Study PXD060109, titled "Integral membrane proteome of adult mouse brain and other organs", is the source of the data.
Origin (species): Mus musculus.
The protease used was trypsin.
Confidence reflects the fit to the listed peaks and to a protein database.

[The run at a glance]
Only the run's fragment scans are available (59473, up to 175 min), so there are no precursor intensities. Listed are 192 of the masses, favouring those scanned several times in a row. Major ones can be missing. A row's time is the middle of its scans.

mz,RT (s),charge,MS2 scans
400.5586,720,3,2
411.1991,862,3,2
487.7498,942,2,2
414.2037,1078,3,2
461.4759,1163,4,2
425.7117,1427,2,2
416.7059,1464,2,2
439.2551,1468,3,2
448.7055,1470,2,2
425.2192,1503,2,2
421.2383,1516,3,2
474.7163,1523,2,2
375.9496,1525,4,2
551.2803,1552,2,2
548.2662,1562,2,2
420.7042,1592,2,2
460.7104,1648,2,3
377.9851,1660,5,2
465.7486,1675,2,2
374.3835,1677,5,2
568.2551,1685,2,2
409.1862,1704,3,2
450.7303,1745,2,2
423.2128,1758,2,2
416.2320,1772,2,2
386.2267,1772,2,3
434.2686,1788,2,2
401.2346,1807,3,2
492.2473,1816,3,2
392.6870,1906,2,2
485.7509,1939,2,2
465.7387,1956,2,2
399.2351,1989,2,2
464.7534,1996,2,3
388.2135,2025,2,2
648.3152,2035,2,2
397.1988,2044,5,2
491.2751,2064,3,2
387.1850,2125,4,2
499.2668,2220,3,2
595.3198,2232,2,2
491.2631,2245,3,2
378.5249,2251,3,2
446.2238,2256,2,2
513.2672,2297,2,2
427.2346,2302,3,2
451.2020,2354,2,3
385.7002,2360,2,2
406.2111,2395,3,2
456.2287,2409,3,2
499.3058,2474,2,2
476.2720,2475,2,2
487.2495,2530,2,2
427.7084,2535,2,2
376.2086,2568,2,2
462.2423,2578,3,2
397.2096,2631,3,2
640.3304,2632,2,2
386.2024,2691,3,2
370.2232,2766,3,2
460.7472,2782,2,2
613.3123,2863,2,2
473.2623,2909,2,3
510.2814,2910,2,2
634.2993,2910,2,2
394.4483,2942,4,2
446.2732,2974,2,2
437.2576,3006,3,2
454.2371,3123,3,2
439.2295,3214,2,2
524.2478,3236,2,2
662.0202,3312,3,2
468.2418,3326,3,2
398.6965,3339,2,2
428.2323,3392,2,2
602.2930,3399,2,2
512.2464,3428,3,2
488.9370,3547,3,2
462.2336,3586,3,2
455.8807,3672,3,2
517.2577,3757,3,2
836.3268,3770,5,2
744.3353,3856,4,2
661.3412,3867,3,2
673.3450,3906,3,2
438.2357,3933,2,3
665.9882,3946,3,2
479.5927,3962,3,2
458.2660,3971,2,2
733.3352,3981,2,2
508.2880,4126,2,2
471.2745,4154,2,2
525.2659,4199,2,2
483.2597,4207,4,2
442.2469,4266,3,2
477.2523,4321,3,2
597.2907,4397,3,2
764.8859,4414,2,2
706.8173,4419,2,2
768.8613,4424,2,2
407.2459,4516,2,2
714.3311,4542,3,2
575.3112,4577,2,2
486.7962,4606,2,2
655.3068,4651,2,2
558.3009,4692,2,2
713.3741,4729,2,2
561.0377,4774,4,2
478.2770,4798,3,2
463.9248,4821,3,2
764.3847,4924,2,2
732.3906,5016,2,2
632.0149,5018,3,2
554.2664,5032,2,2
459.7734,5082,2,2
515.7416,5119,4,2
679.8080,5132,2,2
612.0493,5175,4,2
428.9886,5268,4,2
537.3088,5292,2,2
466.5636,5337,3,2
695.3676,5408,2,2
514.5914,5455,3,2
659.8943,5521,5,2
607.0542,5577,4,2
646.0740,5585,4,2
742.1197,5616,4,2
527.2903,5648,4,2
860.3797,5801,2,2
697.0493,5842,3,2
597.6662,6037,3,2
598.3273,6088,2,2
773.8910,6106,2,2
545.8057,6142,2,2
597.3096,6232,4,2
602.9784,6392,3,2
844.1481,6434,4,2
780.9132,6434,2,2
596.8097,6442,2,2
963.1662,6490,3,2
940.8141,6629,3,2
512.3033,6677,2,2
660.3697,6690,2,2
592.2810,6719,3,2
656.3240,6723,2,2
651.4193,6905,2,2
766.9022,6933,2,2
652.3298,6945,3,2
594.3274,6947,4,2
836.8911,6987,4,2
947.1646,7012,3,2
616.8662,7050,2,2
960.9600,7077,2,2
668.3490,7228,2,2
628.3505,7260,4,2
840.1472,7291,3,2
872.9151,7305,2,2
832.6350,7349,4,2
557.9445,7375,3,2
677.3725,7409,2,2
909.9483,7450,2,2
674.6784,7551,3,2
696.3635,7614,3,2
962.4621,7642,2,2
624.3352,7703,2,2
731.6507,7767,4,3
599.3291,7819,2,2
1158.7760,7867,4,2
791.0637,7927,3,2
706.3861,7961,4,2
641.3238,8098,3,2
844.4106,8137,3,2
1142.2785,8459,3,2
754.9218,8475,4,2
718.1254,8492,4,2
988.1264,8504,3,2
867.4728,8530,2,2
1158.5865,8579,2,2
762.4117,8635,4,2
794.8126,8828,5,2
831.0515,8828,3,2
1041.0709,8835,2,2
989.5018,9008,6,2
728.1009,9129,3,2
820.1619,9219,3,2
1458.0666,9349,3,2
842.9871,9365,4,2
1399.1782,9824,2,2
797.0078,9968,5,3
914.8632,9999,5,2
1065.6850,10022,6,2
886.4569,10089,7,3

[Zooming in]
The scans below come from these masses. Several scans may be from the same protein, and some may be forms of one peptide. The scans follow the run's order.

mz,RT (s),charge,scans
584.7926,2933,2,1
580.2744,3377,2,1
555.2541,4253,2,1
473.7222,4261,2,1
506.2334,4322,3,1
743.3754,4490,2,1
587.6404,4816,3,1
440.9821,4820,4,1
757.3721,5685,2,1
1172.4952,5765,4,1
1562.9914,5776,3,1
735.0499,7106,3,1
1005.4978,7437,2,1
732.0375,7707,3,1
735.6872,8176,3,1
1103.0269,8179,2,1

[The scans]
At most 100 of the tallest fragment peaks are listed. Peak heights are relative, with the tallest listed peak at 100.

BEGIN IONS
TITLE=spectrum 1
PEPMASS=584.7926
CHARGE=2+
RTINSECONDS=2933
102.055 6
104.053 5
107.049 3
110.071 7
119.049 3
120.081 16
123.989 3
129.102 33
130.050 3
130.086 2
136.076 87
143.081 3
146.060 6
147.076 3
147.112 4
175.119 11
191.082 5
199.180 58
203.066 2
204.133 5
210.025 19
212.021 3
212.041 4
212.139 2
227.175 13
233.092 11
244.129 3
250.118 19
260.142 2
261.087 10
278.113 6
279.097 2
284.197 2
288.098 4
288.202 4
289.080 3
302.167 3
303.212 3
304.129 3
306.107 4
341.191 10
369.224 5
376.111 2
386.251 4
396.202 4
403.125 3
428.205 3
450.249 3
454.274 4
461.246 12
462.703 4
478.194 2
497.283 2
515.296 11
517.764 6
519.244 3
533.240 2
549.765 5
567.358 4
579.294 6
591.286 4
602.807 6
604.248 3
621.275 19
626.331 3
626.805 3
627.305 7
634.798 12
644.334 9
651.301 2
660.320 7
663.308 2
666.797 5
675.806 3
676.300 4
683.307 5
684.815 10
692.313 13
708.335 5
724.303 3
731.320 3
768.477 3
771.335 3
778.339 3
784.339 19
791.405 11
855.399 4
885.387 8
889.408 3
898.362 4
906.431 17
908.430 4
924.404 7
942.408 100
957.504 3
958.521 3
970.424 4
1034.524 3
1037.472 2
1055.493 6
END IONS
Peptide candidates:
* LIGTYC[Carbamidomethyl]GTQR, very high, 99%
Fragment matches: {"175.119": "y1 +R", "461.246": "y4 +GTQ", "621.275": "y5 +C[Carbamidomethyl]", "784.339": "y6 +Y", "885.387": "y7 +T", "942.408": "y8 +G", "1055.493": "y9 +I", "227.175": "b2 +LI", "284.197": "b3 +G", "708.335": "b6 +TYC[Carbamidomethyl]", "604.248": "y5-NH3", "924.404": "y8-H2O", "462.703": "y8-H2O²⁺", "1037.472": "y9-H2O", "519.244": "y9-H2O²⁺", "199.180": "a2", "136.076": "imm(Y)"}

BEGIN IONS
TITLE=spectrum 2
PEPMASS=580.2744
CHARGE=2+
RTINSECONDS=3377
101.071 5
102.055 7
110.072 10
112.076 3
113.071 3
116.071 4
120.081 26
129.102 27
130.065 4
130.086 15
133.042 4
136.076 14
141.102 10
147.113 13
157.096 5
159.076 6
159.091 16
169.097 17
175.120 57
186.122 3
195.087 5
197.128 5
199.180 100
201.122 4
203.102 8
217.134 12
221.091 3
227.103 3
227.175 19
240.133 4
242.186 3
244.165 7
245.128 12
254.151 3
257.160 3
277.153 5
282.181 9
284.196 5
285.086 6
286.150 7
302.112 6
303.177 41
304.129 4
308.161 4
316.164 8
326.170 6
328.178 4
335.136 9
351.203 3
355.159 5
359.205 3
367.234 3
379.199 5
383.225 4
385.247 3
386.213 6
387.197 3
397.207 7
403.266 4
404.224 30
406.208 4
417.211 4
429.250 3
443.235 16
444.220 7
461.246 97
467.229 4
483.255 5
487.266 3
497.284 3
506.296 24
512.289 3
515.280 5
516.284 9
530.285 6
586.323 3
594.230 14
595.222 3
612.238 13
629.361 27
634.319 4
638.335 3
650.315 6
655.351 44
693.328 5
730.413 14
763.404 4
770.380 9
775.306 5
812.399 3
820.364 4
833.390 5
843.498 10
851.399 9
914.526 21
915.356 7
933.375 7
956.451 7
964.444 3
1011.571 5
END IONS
Compared with scan 1, this peptide measures about 9.04 Da lighter. Recurring here: that scan's b2, b3, y1 and y4. Shifted by that mass: scan 1's y5 to 612.238, y6 to 775.306, y8 to 933.375.
Peptide candidates:
* LIGTYC[Trioxidation]GTQR, high, 90%
Fragment matches: {"175.120": "y1 +R", "303.177": "y2 +Q", "404.224": "y3 +T", "461.246": "y4 +G", "612.238": "y5 +C[Trioxidation]", "775.306": "y6 +Y", "933.375": "y8 +GT", "227.175": "b2 +LI", "284.196": "b3 +G", "385.247": "b4 +T", "286.150": "y2-NH3", "386.213": "y3-H2O", "387.197": "y3-NH3", "443.235": "y4-H2O", "444.220": "y4-NH3", "594.230": "y5-H2O", "595.222": "y5-NH3", "915.356": "y8-H2O", "367.234": "b4-H2O", "199.180": "a2", "159.076": "GT internal", "101.071": "imm(Q)", "136.076": "imm(Y)"}

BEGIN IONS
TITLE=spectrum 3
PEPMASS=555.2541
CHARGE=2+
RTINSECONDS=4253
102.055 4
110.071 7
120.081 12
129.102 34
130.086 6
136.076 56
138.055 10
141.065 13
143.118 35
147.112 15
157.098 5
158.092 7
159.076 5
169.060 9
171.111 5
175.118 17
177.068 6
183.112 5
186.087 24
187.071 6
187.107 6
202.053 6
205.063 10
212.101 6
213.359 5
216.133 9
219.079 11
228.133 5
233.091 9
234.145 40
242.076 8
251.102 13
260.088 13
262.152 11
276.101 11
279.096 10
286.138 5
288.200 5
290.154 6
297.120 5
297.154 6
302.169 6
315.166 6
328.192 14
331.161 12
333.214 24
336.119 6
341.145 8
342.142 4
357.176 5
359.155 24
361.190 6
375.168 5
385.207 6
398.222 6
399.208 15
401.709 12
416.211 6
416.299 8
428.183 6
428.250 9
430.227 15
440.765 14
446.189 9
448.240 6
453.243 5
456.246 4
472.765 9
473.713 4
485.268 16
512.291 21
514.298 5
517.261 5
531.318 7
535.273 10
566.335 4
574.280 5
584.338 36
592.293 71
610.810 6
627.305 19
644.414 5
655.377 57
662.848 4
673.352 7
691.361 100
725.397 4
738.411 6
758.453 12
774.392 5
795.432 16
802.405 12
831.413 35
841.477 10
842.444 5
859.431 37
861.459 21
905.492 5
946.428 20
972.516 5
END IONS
Peptide candidates:
* YDGFDIHSR, very high, 99%
Fragment matches: {"175.118": "y1 +R", "262.152": "y2 +S", "399.208": "y3 +H", "512.291": "y4 +I", "774.392": "y6 +FD", "831.413": "y7 +G", "416.211": "y7²⁺", "946.428": "y8 +D", "473.713": "y8²⁺", "279.096": "b2 +YD", "336.119": "b3 +G", "158.092": "y1-NH3", "251.102": "a2", "110.071": "imm(H)", "120.081": "imm(F)", "136.076": "imm(Y)"}

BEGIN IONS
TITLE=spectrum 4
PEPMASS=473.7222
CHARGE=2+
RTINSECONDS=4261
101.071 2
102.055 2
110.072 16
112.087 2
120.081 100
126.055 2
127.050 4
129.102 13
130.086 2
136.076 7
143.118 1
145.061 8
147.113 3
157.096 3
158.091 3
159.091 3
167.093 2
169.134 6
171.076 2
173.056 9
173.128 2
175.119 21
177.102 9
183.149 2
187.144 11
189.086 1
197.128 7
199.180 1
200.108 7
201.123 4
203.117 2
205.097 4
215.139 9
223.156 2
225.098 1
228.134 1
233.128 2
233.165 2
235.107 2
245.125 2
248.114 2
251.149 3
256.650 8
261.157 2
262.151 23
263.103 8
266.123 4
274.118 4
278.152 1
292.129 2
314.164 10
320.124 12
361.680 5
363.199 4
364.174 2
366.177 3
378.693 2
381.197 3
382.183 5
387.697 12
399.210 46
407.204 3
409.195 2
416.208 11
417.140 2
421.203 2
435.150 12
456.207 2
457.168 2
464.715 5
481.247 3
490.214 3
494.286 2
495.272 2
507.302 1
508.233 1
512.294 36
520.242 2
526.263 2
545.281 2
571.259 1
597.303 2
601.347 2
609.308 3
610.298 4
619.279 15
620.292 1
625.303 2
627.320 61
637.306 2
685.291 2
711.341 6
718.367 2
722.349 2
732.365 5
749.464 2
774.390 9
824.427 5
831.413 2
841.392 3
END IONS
Relative to scan 3, the neutral mass is about 163.06 Da lighter. Shared peaks include that scan's y1, y2, y3, y4, y6, y7 and y7²⁺. Moved by the same mass: scan 3's b3 to 173.056 (b2 here).
Peptide candidates:
* DGFDIHSR, very high, 99%
Fragment matches: {"175.119": "y1 +R", "262.151": "y2 +S", "399.210": "y3 +H", "512.294": "y4 +I", "256.650": "y4²⁺", "627.320": "y5 +D", "314.164": "y5²⁺", "774.390": "y6 +F", "387.697": "y6²⁺", "831.413": "y7 +G", "416.208": "y7²⁺", "173.056": "b2 +DG", "320.124": "b3 +F", "435.150": "b4 +D", "685.291": "b6 +IH", "158.091": "y1-NH3", "245.125": "y2-NH3", "381.197": "y3-H2O", "382.183": "y3-NH3", "494.286": "y4-H2O", "495.272": "y4-NH3", "609.308": "y5-H2O", "610.298": "y5-NH3", "378.693": "y6-H2O²⁺", "407.204": "y7-H2O²⁺", "417.140": "b4-H2O", "145.061": "a2", "292.129": "a3", "464.715": "prec-H2O²⁺", "177.102": "GF-CO internal", "205.097": "GF internal", "223.156": "IH-CO internal", "225.098": "HS internal", "235.107": "FD-CO internal", "251.149": "IH internal", "263.103": "FD internal", "366.177": "DIH internal", "110.072": "imm(H)", "112.087": "imm(R-NH3)", "120.081": "imm(F)"}

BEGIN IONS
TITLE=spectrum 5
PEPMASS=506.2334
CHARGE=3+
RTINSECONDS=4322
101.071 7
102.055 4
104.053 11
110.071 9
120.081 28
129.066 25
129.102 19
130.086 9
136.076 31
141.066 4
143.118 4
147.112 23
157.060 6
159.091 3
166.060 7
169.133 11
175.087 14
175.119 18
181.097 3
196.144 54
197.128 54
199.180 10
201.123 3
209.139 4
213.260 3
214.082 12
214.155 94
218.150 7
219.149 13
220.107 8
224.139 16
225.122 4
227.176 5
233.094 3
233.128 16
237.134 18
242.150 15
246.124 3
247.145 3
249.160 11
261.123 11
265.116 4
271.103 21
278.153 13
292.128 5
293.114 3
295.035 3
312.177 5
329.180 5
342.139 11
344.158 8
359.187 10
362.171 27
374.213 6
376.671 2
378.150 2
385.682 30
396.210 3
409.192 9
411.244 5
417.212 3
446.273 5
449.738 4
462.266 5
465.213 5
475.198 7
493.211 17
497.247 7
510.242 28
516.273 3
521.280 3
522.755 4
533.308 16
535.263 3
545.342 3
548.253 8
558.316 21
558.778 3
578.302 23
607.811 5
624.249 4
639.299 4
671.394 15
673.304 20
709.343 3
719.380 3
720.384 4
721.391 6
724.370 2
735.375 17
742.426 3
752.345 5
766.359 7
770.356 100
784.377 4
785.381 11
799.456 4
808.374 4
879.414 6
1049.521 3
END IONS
Peptide candidates:
* FVSDGSGTGMGFQAR, high, 90%
Fragment matches: {"175.119": "y1 +R", "374.213": "y3 +QA", "521.280": "y4 +F", "578.302": "y5 +G", "709.343": "y6 +M", "766.359": "y7 +G", "247.145": "b2 +FV", "219.149": "a2", "101.071": "imm(Q)", "104.053": "imm(M)", "120.081": "imm(F)"}
Probably mixed in: QIPYTMMK, 2+, precursor 506.25. Ions: y1 147.112, b2 242.150, y2 278.153, y3 409.192, y4 510.242, y5 673.304, y6 770.356

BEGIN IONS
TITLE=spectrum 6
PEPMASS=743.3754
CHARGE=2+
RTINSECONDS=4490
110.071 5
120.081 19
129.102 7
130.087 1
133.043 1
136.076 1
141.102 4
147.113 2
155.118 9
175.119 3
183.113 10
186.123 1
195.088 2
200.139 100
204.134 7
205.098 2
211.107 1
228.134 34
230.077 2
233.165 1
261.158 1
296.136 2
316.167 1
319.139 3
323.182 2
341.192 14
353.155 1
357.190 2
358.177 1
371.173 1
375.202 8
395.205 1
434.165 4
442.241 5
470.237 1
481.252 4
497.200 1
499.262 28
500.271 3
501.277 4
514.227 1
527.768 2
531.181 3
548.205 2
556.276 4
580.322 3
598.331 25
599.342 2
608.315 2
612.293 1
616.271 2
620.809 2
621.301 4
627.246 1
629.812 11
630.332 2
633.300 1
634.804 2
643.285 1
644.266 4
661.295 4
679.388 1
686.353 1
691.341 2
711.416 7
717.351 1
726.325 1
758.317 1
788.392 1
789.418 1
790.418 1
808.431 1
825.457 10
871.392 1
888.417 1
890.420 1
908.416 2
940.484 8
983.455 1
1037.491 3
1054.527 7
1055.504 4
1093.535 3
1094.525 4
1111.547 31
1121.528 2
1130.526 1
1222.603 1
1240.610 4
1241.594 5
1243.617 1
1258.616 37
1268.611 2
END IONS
Peptide candidates:
* NIFGNDNIVGTHGK, very high, 99%
Fragment matches: {"147.113": "y1 +K", "204.134": "y2 +G", "341.192": "y3 +H", "442.241": "y4 +T", "499.262": "y5 +G", "598.331": "y6 +V", "711.416": "y7 +I", "825.457": "y8 +N", "940.484": "y9 +D", "1054.527": "y10 +N", "527.768": "y10²⁺", "1111.547": "y11 +G", "556.276": "y11²⁺", "1258.616": "y12 +F", "629.812": "y12²⁺", "686.353": "y13²⁺ +I", "228.134": "b2 +NI", "375.202": "b3 +F", "661.295": "b6 +GND", "888.417": "b8 +NI", "129.102": "y1-H2O", "130.087": "y1-NH3", "186.123": "y2-H2O", "323.182": "y3-H2O", "481.252": "y5-H2O", "580.322": "y6-H2O", "808.431": "y8-NH3", "1037.491": "y10-NH3", "1093.535": "y11-H2O", "1094.525": "y11-NH3", "1240.610": "y12-H2O", "1241.594": "y12-NH3", "620.809": "y12-H2O²⁺", "621.301": "y12-NH3²⁺", "211.107": "b2-NH3", "357.190": "b3-H2O", "358.177": "b3-NH3", "643.285": "b6-H2O", "644.266": "b6-NH3", "758.317": "b7-NH3", "871.392": "b8-NH3", "633.300": "b12-NH3²⁺", "200.139": "a2", "195.088": "HG internal", "205.098": "FG internal", "230.077": "ND internal", "233.165": "IF-CO internal", "261.158": "IF internal", "296.136": "GTH internal", "319.139": "FGN internal", "353.155": "GTHG internal", "395.205": "VGTH internal", "434.165": "FGND internal", "110.071": "imm(H)", "120.081": "imm(F)"}

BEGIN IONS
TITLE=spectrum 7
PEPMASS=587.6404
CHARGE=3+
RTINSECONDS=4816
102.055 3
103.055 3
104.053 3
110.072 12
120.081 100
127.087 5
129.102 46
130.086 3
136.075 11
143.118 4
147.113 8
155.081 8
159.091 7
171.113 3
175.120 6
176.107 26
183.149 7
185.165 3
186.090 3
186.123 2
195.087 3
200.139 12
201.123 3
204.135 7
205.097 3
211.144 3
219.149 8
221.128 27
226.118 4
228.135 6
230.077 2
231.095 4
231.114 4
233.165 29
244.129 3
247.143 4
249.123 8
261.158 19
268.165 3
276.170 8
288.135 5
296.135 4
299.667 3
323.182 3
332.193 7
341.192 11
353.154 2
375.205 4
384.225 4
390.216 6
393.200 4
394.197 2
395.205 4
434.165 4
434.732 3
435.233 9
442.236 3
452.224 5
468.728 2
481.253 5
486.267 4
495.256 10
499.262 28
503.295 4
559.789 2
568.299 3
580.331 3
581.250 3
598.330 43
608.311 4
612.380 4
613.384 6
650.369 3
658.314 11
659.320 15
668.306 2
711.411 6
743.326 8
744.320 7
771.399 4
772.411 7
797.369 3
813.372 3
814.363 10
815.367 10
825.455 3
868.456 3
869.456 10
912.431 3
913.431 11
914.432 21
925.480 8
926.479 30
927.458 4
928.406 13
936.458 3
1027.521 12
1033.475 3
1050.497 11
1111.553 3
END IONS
Compared with scan 6, this peptide measures about 275.16 Da heavier. The peaks in common include that scan's y2, y3, y4, y5, y6, y7, y8 and y11. Shifted by that mass: scan 6's b2 to 503.295 (b4 here), b3 to 650.369 (b5 here), b6 to 936.458 (b8 here).
Peptide candidates:
* FKNIFGNDNIVGTHGK, very high, 99%
Fragment matches: {"147.113": "y1 +K", "204.135": "y2 +G", "341.192": "y3 +H", "442.236": "y4 +T", "499.262": "y5 +G", "598.330": "y6 +V", "299.667": "y6²⁺", "711.411": "y7 +I", "825.455": "y8 +N", "1111.553": "y11 +GND", "276.170": "b2 +FK", "390.216": "b3 +N", "503.295": "b4 +I", "650.369": "b5 +F", "936.458": "b8 +GND", "468.728": "b8²⁺", "1050.497": "b9 +N", "129.102": "y1-H2O", "130.086": "y1-NH3", "186.123": "y2-H2O", "323.182": "y3-H2O", "481.253": "y5-H2O", "580.331": "y6-H2O", "486.267": "b4-NH3", "1033.475": "b9-NH3", "296.135": "GTH internal", "353.154": "GTHG internal", "375.205": "NIF internal", "384.225": "NIVG internal", "395.205": "VGTH internal", "434.165": "FGND internal", "110.072": "imm(H)", "120.081": "imm(F)"}
Probably mixed in: FTGPLYYANK, 2+, precursor 587.30. Ions: b2 249.123, y3 332.193, y4 495.256, y5 658.314, y6 771.399, y7 868.456, y8 925.480

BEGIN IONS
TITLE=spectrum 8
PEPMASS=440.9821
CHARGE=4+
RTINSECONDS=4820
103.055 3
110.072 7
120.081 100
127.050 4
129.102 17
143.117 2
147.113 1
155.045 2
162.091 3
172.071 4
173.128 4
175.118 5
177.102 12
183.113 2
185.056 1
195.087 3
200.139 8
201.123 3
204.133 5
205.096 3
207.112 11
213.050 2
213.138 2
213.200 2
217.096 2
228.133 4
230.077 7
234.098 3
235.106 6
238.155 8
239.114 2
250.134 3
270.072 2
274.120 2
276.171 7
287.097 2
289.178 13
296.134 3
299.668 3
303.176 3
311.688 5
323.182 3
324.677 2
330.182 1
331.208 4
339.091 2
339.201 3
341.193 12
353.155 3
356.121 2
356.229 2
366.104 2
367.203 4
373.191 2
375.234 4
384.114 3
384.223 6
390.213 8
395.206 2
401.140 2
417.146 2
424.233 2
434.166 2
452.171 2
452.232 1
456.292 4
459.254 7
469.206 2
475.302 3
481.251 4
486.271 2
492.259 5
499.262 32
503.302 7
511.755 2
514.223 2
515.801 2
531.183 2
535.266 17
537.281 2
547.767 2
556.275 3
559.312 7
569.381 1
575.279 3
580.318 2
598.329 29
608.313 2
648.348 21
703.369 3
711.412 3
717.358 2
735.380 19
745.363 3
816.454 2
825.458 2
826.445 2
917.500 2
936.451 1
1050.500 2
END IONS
The same neutral mass as scan 7, at another charge and at about the same time. Shared peaks include scan 7's y1, y2, y3, y5, y6, y6²⁺, y7 and y8.
Peptide candidates:
* FKNIFGNDNIVGTHGK, very high, 99%
Fragment matches: {"147.113": "y1 +K", "204.133": "y2 +G", "341.193": "y3 +H", "499.262": "y5 +GT", "250.134": "y5²⁺", "598.329": "y6 +V", "299.668": "y6²⁺", "711.412": "y7 +I", "825.458": "y8 +N", "556.275": "y11²⁺ +GND", "276.171": "b2 +FK", "390.213": "b3 +N", "503.302": "b4 +I", "936.451": "b8", "1050.500": "b9 +N", "129.102": "y1-H2O", "323.182": "y3-H2O", "424.233": "y4-H2O", "481.251": "y5-H2O", "580.318": "y6-H2O", "547.767": "y11-NH3²⁺", "373.191": "b3-NH3", "486.271": "b4-NH3", "475.302": "a4", "172.071": "GN internal", "177.102": "FG-CO internal", "195.087": "HG internal", "200.139": "NI-CO internal", "205.096": "FG internal", "228.133": "NI internal", "230.077": "ND internal", "239.114": "TH internal", "287.097": "GND internal", "296.134": "GTH internal", "353.155": "GTHG internal", "356.229": "KNI internal", "384.223": "NIVG internal", "395.206": "VGTH internal", "401.140": "GNDN internal", "434.166": "FGND internal", "110.072": "imm(H)", "120.081": "imm(F)"}
Probably mixed in: FSLC[Carbamidomethyl]SIR, 2+, precursor 441.73. Ions: y1 175.118, b2 235.106, y3 375.234, y4 535.266, y5 648.348, y6 735.380

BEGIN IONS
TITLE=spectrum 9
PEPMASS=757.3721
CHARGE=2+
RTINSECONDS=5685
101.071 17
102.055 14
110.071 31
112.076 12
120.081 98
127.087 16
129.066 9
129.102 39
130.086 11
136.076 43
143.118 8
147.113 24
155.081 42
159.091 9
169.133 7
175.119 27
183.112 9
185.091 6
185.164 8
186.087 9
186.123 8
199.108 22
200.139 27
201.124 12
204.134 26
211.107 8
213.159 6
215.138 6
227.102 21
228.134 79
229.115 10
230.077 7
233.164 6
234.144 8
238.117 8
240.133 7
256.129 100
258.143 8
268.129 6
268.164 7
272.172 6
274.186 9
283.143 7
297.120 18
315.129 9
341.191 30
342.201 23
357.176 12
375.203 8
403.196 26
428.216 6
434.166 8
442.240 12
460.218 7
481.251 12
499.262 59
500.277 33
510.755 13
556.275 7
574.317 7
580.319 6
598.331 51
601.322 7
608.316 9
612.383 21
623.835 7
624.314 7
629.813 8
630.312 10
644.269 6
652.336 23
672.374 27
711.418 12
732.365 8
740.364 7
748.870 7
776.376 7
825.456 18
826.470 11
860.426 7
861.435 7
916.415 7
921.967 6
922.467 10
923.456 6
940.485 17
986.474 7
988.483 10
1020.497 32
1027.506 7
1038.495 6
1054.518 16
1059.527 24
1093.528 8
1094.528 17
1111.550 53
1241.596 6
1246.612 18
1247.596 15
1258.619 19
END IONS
Compared with scan 6, this peptide measures about 27.99 Da heavier. Shared peaks include scan 6's y7, y8, y9, y10, y11, y11²⁺, y12 and y12²⁺. Moved by the same mass: that scan's b2 to 256.129, b3 to 403.196, b8 to 916.415.
Peptide candidates:
* [Formyl]-NIFGNDNIVGTHGK, high, 90%
Fragment matches: {"147.113": "y1 +K", "204.134": "y2 +G", "341.191": "y3 +H", "442.240": "y4 +T", "499.262": "y5 +G", "598.331": "y6 +V", "711.418": "y7 +I", "825.456": "y8 +N", "940.485": "y9 +D", "1054.518": "y10 +N", "1111.550": "y11 +G", "556.275": "y11²⁺", "1258.619": "y12 +F", "629.813": "y12²⁺", "256.129": "b2 +[Formyl]-NI", "403.196": "b3 +F", "460.218": "b4 +G", "916.415": "b8", "129.102": "y1-H2O", "130.086": "y1-NH3", "186.123": "y2-H2O", "481.251": "y5-H2O", "580.319": "y6-H2O", "922.467": "y9-H2O", "923.456": "y9-NH3", "1093.528": "y11-H2O", "1094.528": "y11-NH3", "1241.596": "y12-NH3", "238.117": "b2-H2O", "228.134": "a2", "375.203": "a3", "185.164": "IV-CO internal", "213.159": "IV internal", "230.077": "ND internal", "240.133": "VGT-H2O internal", "258.143": "VGT internal", "434.166": "FGND internal", "110.071": "imm(H)", "120.081": "imm(F)", "630.312": "y12²⁺+i"}

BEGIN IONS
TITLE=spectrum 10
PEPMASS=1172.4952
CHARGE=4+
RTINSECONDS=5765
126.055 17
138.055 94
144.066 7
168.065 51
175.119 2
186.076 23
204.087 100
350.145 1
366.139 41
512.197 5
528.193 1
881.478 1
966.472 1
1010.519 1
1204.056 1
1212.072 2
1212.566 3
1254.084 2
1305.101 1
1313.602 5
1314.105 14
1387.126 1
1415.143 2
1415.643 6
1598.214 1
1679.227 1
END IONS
Peptide candidates: unidentified

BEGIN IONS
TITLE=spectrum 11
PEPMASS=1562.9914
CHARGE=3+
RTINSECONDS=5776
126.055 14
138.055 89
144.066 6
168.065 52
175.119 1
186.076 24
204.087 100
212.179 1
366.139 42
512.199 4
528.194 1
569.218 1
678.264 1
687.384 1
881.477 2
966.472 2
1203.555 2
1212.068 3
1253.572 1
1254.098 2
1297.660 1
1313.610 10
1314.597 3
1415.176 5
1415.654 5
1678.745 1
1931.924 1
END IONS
Peptide candidates:
* YC[Carbamidomethyl]GNSLPGNYSSIEGHNLWVR, glycosylated (about 2264 Da of glycan, composition uncertain), high, 90%
Fragment matches: {"175.119": "y1 +R", "687.384": "y5", "881.477": "y7 +GH", "1297.660": "y11", "678.264": "b6-NH3", "138.055": "oxonium HexNAc fragment", "144.066": "oxonium HexNAc fragment", "168.065": "oxonium HexNAc-2H2O", "186.076": "oxonium HexNAc-H2O", "204.087": "oxonium HexNAc", "366.139": "oxonium HexHexNAc", "512.199": "oxonium HexHexNAcFuc", "528.194": "oxonium Hex2HexNAc", "1212.068": "Y0²⁺", "1313.610": "Y1²⁺"}

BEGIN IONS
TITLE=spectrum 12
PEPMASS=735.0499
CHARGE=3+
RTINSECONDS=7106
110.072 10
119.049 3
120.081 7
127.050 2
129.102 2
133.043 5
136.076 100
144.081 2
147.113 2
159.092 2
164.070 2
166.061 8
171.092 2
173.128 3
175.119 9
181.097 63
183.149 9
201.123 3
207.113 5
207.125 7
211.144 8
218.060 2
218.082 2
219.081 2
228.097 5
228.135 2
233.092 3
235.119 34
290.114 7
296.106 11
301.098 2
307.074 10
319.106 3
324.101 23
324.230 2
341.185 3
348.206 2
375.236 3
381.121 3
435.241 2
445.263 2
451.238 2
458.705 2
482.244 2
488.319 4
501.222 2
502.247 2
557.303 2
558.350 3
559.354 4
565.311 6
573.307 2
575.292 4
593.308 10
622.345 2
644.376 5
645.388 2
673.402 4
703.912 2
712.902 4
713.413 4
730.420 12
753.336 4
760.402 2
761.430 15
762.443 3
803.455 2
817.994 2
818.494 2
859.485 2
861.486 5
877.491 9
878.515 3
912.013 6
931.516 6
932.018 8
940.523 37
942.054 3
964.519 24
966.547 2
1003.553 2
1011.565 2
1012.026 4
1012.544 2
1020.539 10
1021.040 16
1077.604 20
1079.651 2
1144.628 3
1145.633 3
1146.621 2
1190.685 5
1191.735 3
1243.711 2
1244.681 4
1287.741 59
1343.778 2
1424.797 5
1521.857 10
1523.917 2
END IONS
Peptide candidates:
* YC[Carbamidomethyl]GTSLPHPIISFGNALTVR, very high, 99%
Fragment matches: {"175.119": "y1 +R", "375.236": "y3 +TV", "488.319": "y4 +L", "559.354": "y5 +A", "673.402": "y6 +N", "730.420": "y7 +G", "877.491": "y8 +F", "964.519": "y9 +S", "1077.604": "y10 +I", "1190.685": "y11 +I", "1287.741": "y12 +P", "644.376": "y12²⁺", "1424.797": "y13 +H", "712.902": "y13²⁺", "1521.857": "y14 +P", "761.430": "y14²⁺", "861.486": "y16²⁺ +SL", "912.013": "y17²⁺ +T", "940.523": "y18²⁺ +G", "1020.539": "y19²⁺ +C[Carbamidomethyl]", "324.101": "b2 +YC[Carbamidomethyl]", "381.121": "b3 +G", "458.705": "b8²⁺", "859.485": "y8-H2O", "931.516": "y18-H2O²⁺", "932.018": "y18-NH3²⁺", "1012.026": "y19-NH3²⁺", "296.106": "a2", "173.128": "SL-CO internal", "183.149": "LP-CO internal", "201.123": "SL internal", "207.125": "PH-CO internal", "211.144": "LP internal", "218.060": "C[Carbamidomethyl]G internal", "235.119": "PH internal", "301.098": "C[Carbamidomethyl]GT-H2O internal", "319.106": "C[Carbamidomethyl]GT internal", "324.230": "PII internal", "110.072": "imm(H)", "120.081": "imm(F)", "133.043": "imm(C(cam))", "136.076": "imm(Y)", "1021.040": "y19²⁺+i"}

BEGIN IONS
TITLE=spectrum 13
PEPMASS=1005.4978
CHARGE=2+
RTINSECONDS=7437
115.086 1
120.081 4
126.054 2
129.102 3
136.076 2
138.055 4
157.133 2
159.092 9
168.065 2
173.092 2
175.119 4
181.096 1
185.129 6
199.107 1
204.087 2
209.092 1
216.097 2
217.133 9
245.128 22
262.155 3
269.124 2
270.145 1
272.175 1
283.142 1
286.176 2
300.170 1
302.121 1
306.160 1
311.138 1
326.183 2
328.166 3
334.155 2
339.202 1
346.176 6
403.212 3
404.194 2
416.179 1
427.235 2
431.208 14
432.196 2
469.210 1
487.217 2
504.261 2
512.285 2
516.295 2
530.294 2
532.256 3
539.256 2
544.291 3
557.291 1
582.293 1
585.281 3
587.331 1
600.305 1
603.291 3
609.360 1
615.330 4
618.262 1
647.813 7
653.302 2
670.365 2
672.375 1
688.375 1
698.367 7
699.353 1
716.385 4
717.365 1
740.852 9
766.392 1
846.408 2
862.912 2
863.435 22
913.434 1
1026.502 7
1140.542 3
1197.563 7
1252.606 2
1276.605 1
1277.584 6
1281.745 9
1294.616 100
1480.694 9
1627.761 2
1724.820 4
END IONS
Peptide candidates:
* IATPFWPGNYPLNSNYR, very high, 99%
Fragment matches: {"175.119": "y1 +R", "539.256": "y4 +SNY", "653.302": "y5 +N", "766.392": "y6 +L", "863.435": "y7 +P", "1026.502": "y8 +Y", "1140.542": "y9 +N", "1197.563": "y10 +G", "1294.616": "y11 +P", "647.813": "y11²⁺", "1480.694": "y12 +W", "740.852": "y12²⁺", "1627.761": "y13 +F", "1724.820": "y14 +P", "862.912": "y14²⁺", "913.434": "y15²⁺ +T", "185.129": "b2 +IA", "286.176": "b3 +T", "530.294": "b5 +PF", "846.408": "y7-NH3", "1276.605": "y11-H2O", "1277.584": "y11-NH3", "512.285": "b5-H2O", "698.367": "b6-H2O", "157.133": "a2", "173.092": "AT internal", "181.096": "TP-H2O internal", "199.107": "TP internal", "217.133": "PF-CO internal", "245.128": "PF internal", "269.124": "PGN internal", "270.145": "ATP internal", "306.160": "FW-CO internal", "328.166": "TPF-H2O internal", "334.155": "FW internal", "346.176": "TPF internal", "431.208": "PFW internal", "532.256": "TPFW internal", "585.281": "PFWPG internal", "120.081": "imm(F)", "136.076": "imm(Y)", "159.092": "imm(W)"}

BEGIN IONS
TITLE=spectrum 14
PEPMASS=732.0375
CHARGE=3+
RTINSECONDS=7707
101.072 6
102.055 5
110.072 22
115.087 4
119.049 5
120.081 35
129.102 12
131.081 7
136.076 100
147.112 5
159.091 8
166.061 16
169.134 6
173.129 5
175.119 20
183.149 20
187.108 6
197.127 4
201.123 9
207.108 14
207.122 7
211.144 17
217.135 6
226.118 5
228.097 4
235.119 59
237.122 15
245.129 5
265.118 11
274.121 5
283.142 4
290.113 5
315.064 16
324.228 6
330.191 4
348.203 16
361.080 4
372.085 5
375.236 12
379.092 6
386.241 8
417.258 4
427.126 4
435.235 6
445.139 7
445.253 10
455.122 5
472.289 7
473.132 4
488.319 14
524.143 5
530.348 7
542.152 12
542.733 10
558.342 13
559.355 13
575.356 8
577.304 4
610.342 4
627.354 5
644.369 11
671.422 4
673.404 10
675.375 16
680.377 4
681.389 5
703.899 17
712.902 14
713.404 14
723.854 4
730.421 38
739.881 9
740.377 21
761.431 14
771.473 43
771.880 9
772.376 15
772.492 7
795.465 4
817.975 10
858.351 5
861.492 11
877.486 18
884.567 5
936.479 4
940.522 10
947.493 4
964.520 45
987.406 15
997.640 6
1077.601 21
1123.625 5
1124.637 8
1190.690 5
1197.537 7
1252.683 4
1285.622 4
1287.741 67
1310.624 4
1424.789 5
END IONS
Against scan 12, this peptide measures about 9.04 Da lighter. The peaks in common include scan 12's y11, y12, y12²⁺, y13, y13²⁺, y14²⁺, y16²⁺ and y18²⁺. Shifted by that mass: scan 12's b2 to 315.064, b3 to 372.085.
Peptide candidates:
* YC[Trioxidation]GTSLPHPIISFGNALTVR, high, 90%
Fragment matches: {"175.119": "y1 +R", "375.236": "y3 +TV", "488.319": "y4 +L", "559.355": "y5 +A", "673.404": "y6 +N", "730.421": "y7 +G", "877.486": "y8 +F", "964.520": "y9 +S", "1077.601": "y10 +I", "1190.690": "y11 +I", "1287.741": "y12 +P", "644.369": "y12²⁺", "1424.789": "y13 +H", "712.902": "y13²⁺", "761.431": "y14²⁺ +P", "817.975": "y15²⁺ +L", "861.492": "y16²⁺ +S", "940.522": "y18²⁺ +GT", "627.354": "y18³⁺", "315.064": "b2 +YC[Trioxidation]", "372.085": "b3 +G", "473.132": "b4 +T", "947.493": "y9-NH3", "703.899": "y13-H2O²⁺", "455.122": "b4-H2O", "542.152": "b5-H2O", "445.139": "a4", "173.129": "SL-CO internal", "183.149": "LP-CO internal", "201.123": "SL internal", "207.122": "PH-CO internal", "211.144": "LP internal", "235.119": "PH internal", "324.228": "PII internal", "348.203": "LPH internal", "435.235": "SLPH internal", "445.253": "LPHP internal", "558.342": "PHPII internal", "110.072": "imm(H)", "120.081": "imm(F)", "136.076": "imm(Y)", "713.404": "y13²⁺+i"}

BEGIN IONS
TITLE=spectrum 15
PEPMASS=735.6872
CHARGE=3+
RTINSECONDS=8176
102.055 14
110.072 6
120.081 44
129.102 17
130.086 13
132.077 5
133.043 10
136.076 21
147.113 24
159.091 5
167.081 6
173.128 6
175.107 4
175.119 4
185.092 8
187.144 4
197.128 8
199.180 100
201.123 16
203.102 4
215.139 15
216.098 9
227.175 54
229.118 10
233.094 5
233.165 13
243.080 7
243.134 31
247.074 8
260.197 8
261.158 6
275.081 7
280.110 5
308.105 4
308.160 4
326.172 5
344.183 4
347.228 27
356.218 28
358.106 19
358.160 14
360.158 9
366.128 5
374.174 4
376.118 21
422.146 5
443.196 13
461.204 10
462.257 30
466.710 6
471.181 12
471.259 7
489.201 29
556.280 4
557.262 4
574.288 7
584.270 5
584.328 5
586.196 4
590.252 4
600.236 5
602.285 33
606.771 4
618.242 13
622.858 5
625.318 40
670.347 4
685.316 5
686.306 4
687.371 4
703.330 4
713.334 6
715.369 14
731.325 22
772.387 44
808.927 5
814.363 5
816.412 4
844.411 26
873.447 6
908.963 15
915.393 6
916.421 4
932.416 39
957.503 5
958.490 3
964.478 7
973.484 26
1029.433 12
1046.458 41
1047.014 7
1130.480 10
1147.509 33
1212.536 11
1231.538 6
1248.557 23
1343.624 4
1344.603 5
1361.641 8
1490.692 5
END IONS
Peptide candidates:
* ILEMDIELTTNC[Carbamidomethyl]FYDSLK, very high, 99%
Fragment matches: {"147.113": "y1 +K", "260.197": "y2 +L", "347.228": "y3 +S", "462.257": "y4 +D", "625.318": "y5 +Y", "772.387": "y6 +F", "932.416": "y7 +C[Carbamidomethyl]", "466.710": "y7²⁺", "1046.458": "y8 +N", "1147.509": "y9 +T", "1248.557": "y10 +T", "1361.641": "y11 +L", "1490.692": "y12 +E", "227.175": "b2 +IL", "356.218": "b3 +E", "602.285": "b5 +MD", "715.369": "b6 +I", "844.411": "b7 +E", "957.503": "b8 +L", "129.102": "y1-H2O", "130.086": "y1-NH3", "915.393": "y7-NH3", "1029.433": "y8-NH3", "1130.480": "y9-NH3", "1231.538": "y10-NH3", "1343.624": "y11-H2O", "1344.603": "y11-NH3", "916.421": "y15-H2O²⁺", "584.270": "b5-H2O", "199.180": "a2", "574.288": "a5", "687.371": "a6", "816.412": "a7", "173.128": "SL-CO internal", "175.107": "TT-CO internal", "185.092": "TT-H2O internal", "187.144": "LT-CO internal", "197.128": "LT-H2O internal", "201.123": "SL internal", "203.102": "TT internal", "215.139": "LT internal", "216.098": "TN internal", "229.118": "DI internal", "243.134": "LE internal", "247.074": "MD internal", "275.081": "NC[Carbamidomethyl] internal", "280.110": "C[Carbamidomethyl]F-CO internal", "308.105": "C[Carbamidomethyl]F internal", "326.172": "ELT-H2O internal", "344.183": "ELT internal", "358.106": "EMD-H2O internal", "358.160": "DIE internal", "360.158": "MDI internal", "366.128": "YDS internal", "374.174": "LEM internal", "376.118": "EMD internal", "422.146": "NC[Carbamidomethyl]F internal", "489.201": "LEMD internal", "586.196": "C[Carbamidomethyl]FYD internal", "102.055": "imm(E)", "120.081": "imm(F)", "133.043": "imm(C(cam))", "136.076": "imm(Y)"}

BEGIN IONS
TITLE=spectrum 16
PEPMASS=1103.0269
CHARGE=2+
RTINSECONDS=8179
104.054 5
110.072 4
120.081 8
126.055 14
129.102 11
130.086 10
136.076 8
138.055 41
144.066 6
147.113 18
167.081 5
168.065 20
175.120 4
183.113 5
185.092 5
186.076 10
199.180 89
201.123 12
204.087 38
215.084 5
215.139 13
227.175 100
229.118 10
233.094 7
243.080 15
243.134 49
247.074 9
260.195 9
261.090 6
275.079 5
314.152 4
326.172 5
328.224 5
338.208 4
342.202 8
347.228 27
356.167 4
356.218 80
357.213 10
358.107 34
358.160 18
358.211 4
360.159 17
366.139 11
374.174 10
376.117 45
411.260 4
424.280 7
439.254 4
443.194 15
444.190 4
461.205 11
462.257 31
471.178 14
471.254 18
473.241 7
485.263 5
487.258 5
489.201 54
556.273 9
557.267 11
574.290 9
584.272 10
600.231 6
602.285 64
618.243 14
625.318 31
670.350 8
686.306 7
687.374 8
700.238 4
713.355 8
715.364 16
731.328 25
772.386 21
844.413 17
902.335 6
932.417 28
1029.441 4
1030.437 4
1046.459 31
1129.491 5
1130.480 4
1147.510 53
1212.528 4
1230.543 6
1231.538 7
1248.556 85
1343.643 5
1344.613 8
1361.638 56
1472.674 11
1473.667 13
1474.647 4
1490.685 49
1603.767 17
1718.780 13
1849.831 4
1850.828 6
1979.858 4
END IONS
Same neutral mass as scan 15, in a different charge state and at about the same time. Recurring here: that scan's y5, y6, y7, y8, y9, y10, y11 and y12.
Peptide candidates:
* ILEMDIELTTNC[Carbamidomethyl]FYDSLK, very high, 99%
Fragment matches: {"147.113": "y1 +K", "260.195": "y2 +L", "347.228": "y3 +S", "462.257": "y4 +D", "625.318": "y5 +Y", "772.386": "y6 +F", "932.417": "y7 +C[Carbamidomethyl]", "1046.459": "y8 +N", "1147.510": "y9 +T", "1248.556": "y10 +T", "1361.638": "y11 +L", "1490.685": "y12 +E", "1603.767": "y13 +I", "1718.780": "y14 +D", "1849.831": "y15 +M", "227.175": "b2 +IL", "356.218": "b3 +E", "487.258": "b4 +M", "602.285": "b5 +D", "715.364": "b6 +I", "844.413": "b7 +E", "129.102": "y1-H2O", "130.086": "y1-NH3", "1029.441": "y8-NH3", "1129.491": "y9-H2O", "1130.480": "y9-NH3", "1230.543": "y10-H2O", "1231.538": "y10-NH3", "1344.613": "y11-NH3", "1472.674": "y12-H2O", "1473.667": "y12-NH3", "338.208": "b3-H2O", "584.272": "b5-H2O", "199.180": "a2", "328.224": "a3", "574.290": "a5", "687.374": "a6", "183.113": "SL-H2O internal", "201.123": "SL internal", "215.139": "LT internal", "229.118": "DI internal", "233.094": "EM-CO internal", "243.080": "EM-H2O internal", "243.134": "LE internal", "247.074": "MD internal", "261.090": "EM internal", "275.079": "NC[Carbamidomethyl] internal", "358.107": "EMD-H2O internal", "358.160": "DIE internal", "360.159": "MDI internal", "374.174": "LEM internal", "376.117": "EMD internal", "489.201": "LEMD internal", "104.054": "imm(M)", "120.081": "imm(F)", "136.076": "imm(Y)", "1030.437": "y8-NH3+i", "1850.828": "y15+i"}

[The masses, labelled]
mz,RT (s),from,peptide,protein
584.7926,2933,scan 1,LIGTYC[Carbamidomethyl]GTQR,Cubn
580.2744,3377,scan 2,LIGTYC[Trioxidation]GTQR,Cubn
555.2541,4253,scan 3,YDGFDIHSR,Cubn
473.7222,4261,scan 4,DGFDIHSR,Cubn
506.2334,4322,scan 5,FVSDGSGTGMGFQAR,Cubn
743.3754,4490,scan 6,NIFGNDNIVGTHGK,Cubn
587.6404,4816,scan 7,FKNIFGNDNIVGTHGK,Cubn
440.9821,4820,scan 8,FKNIFGNDNIVGTHGK,Cubn
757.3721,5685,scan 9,[Formyl]-NIFGNDNIVGTHGK,Cubn
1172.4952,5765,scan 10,not assigned,-
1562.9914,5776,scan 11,YC[Carbamidomethyl]GNSLPGNYSSIEGHNLWVR plus an N-glycan near 2264 Da; its composition is open,Cubn
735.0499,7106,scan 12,YC[Carbamidomethyl]GTSLPHPIISFGNALTVR,Cubn
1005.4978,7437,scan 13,IATPFWPGNYPLNSNYR,Cubn
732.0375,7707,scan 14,YC[Trioxidation]GTSLPHPIISFGNALTVR,Cubn
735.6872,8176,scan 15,ILEMDIELTTNC[Carbamidomethyl]FYDSLK,Cubn
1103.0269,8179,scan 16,ILEMDIELTTNC[Carbamidomethyl]FYDSLK,Cubn

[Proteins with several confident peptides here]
- Scans 1, 2, 3, 4, 5, 6, 7, 8, 9, 11, 12, 13, 14, 15 and 16: 10 peptides of Cubilin (Cubn, Q9JLB4). These scans cover residues 1696-1715, 1811-1879, 1894-1911 and 1913-1931 of its 3623 residues.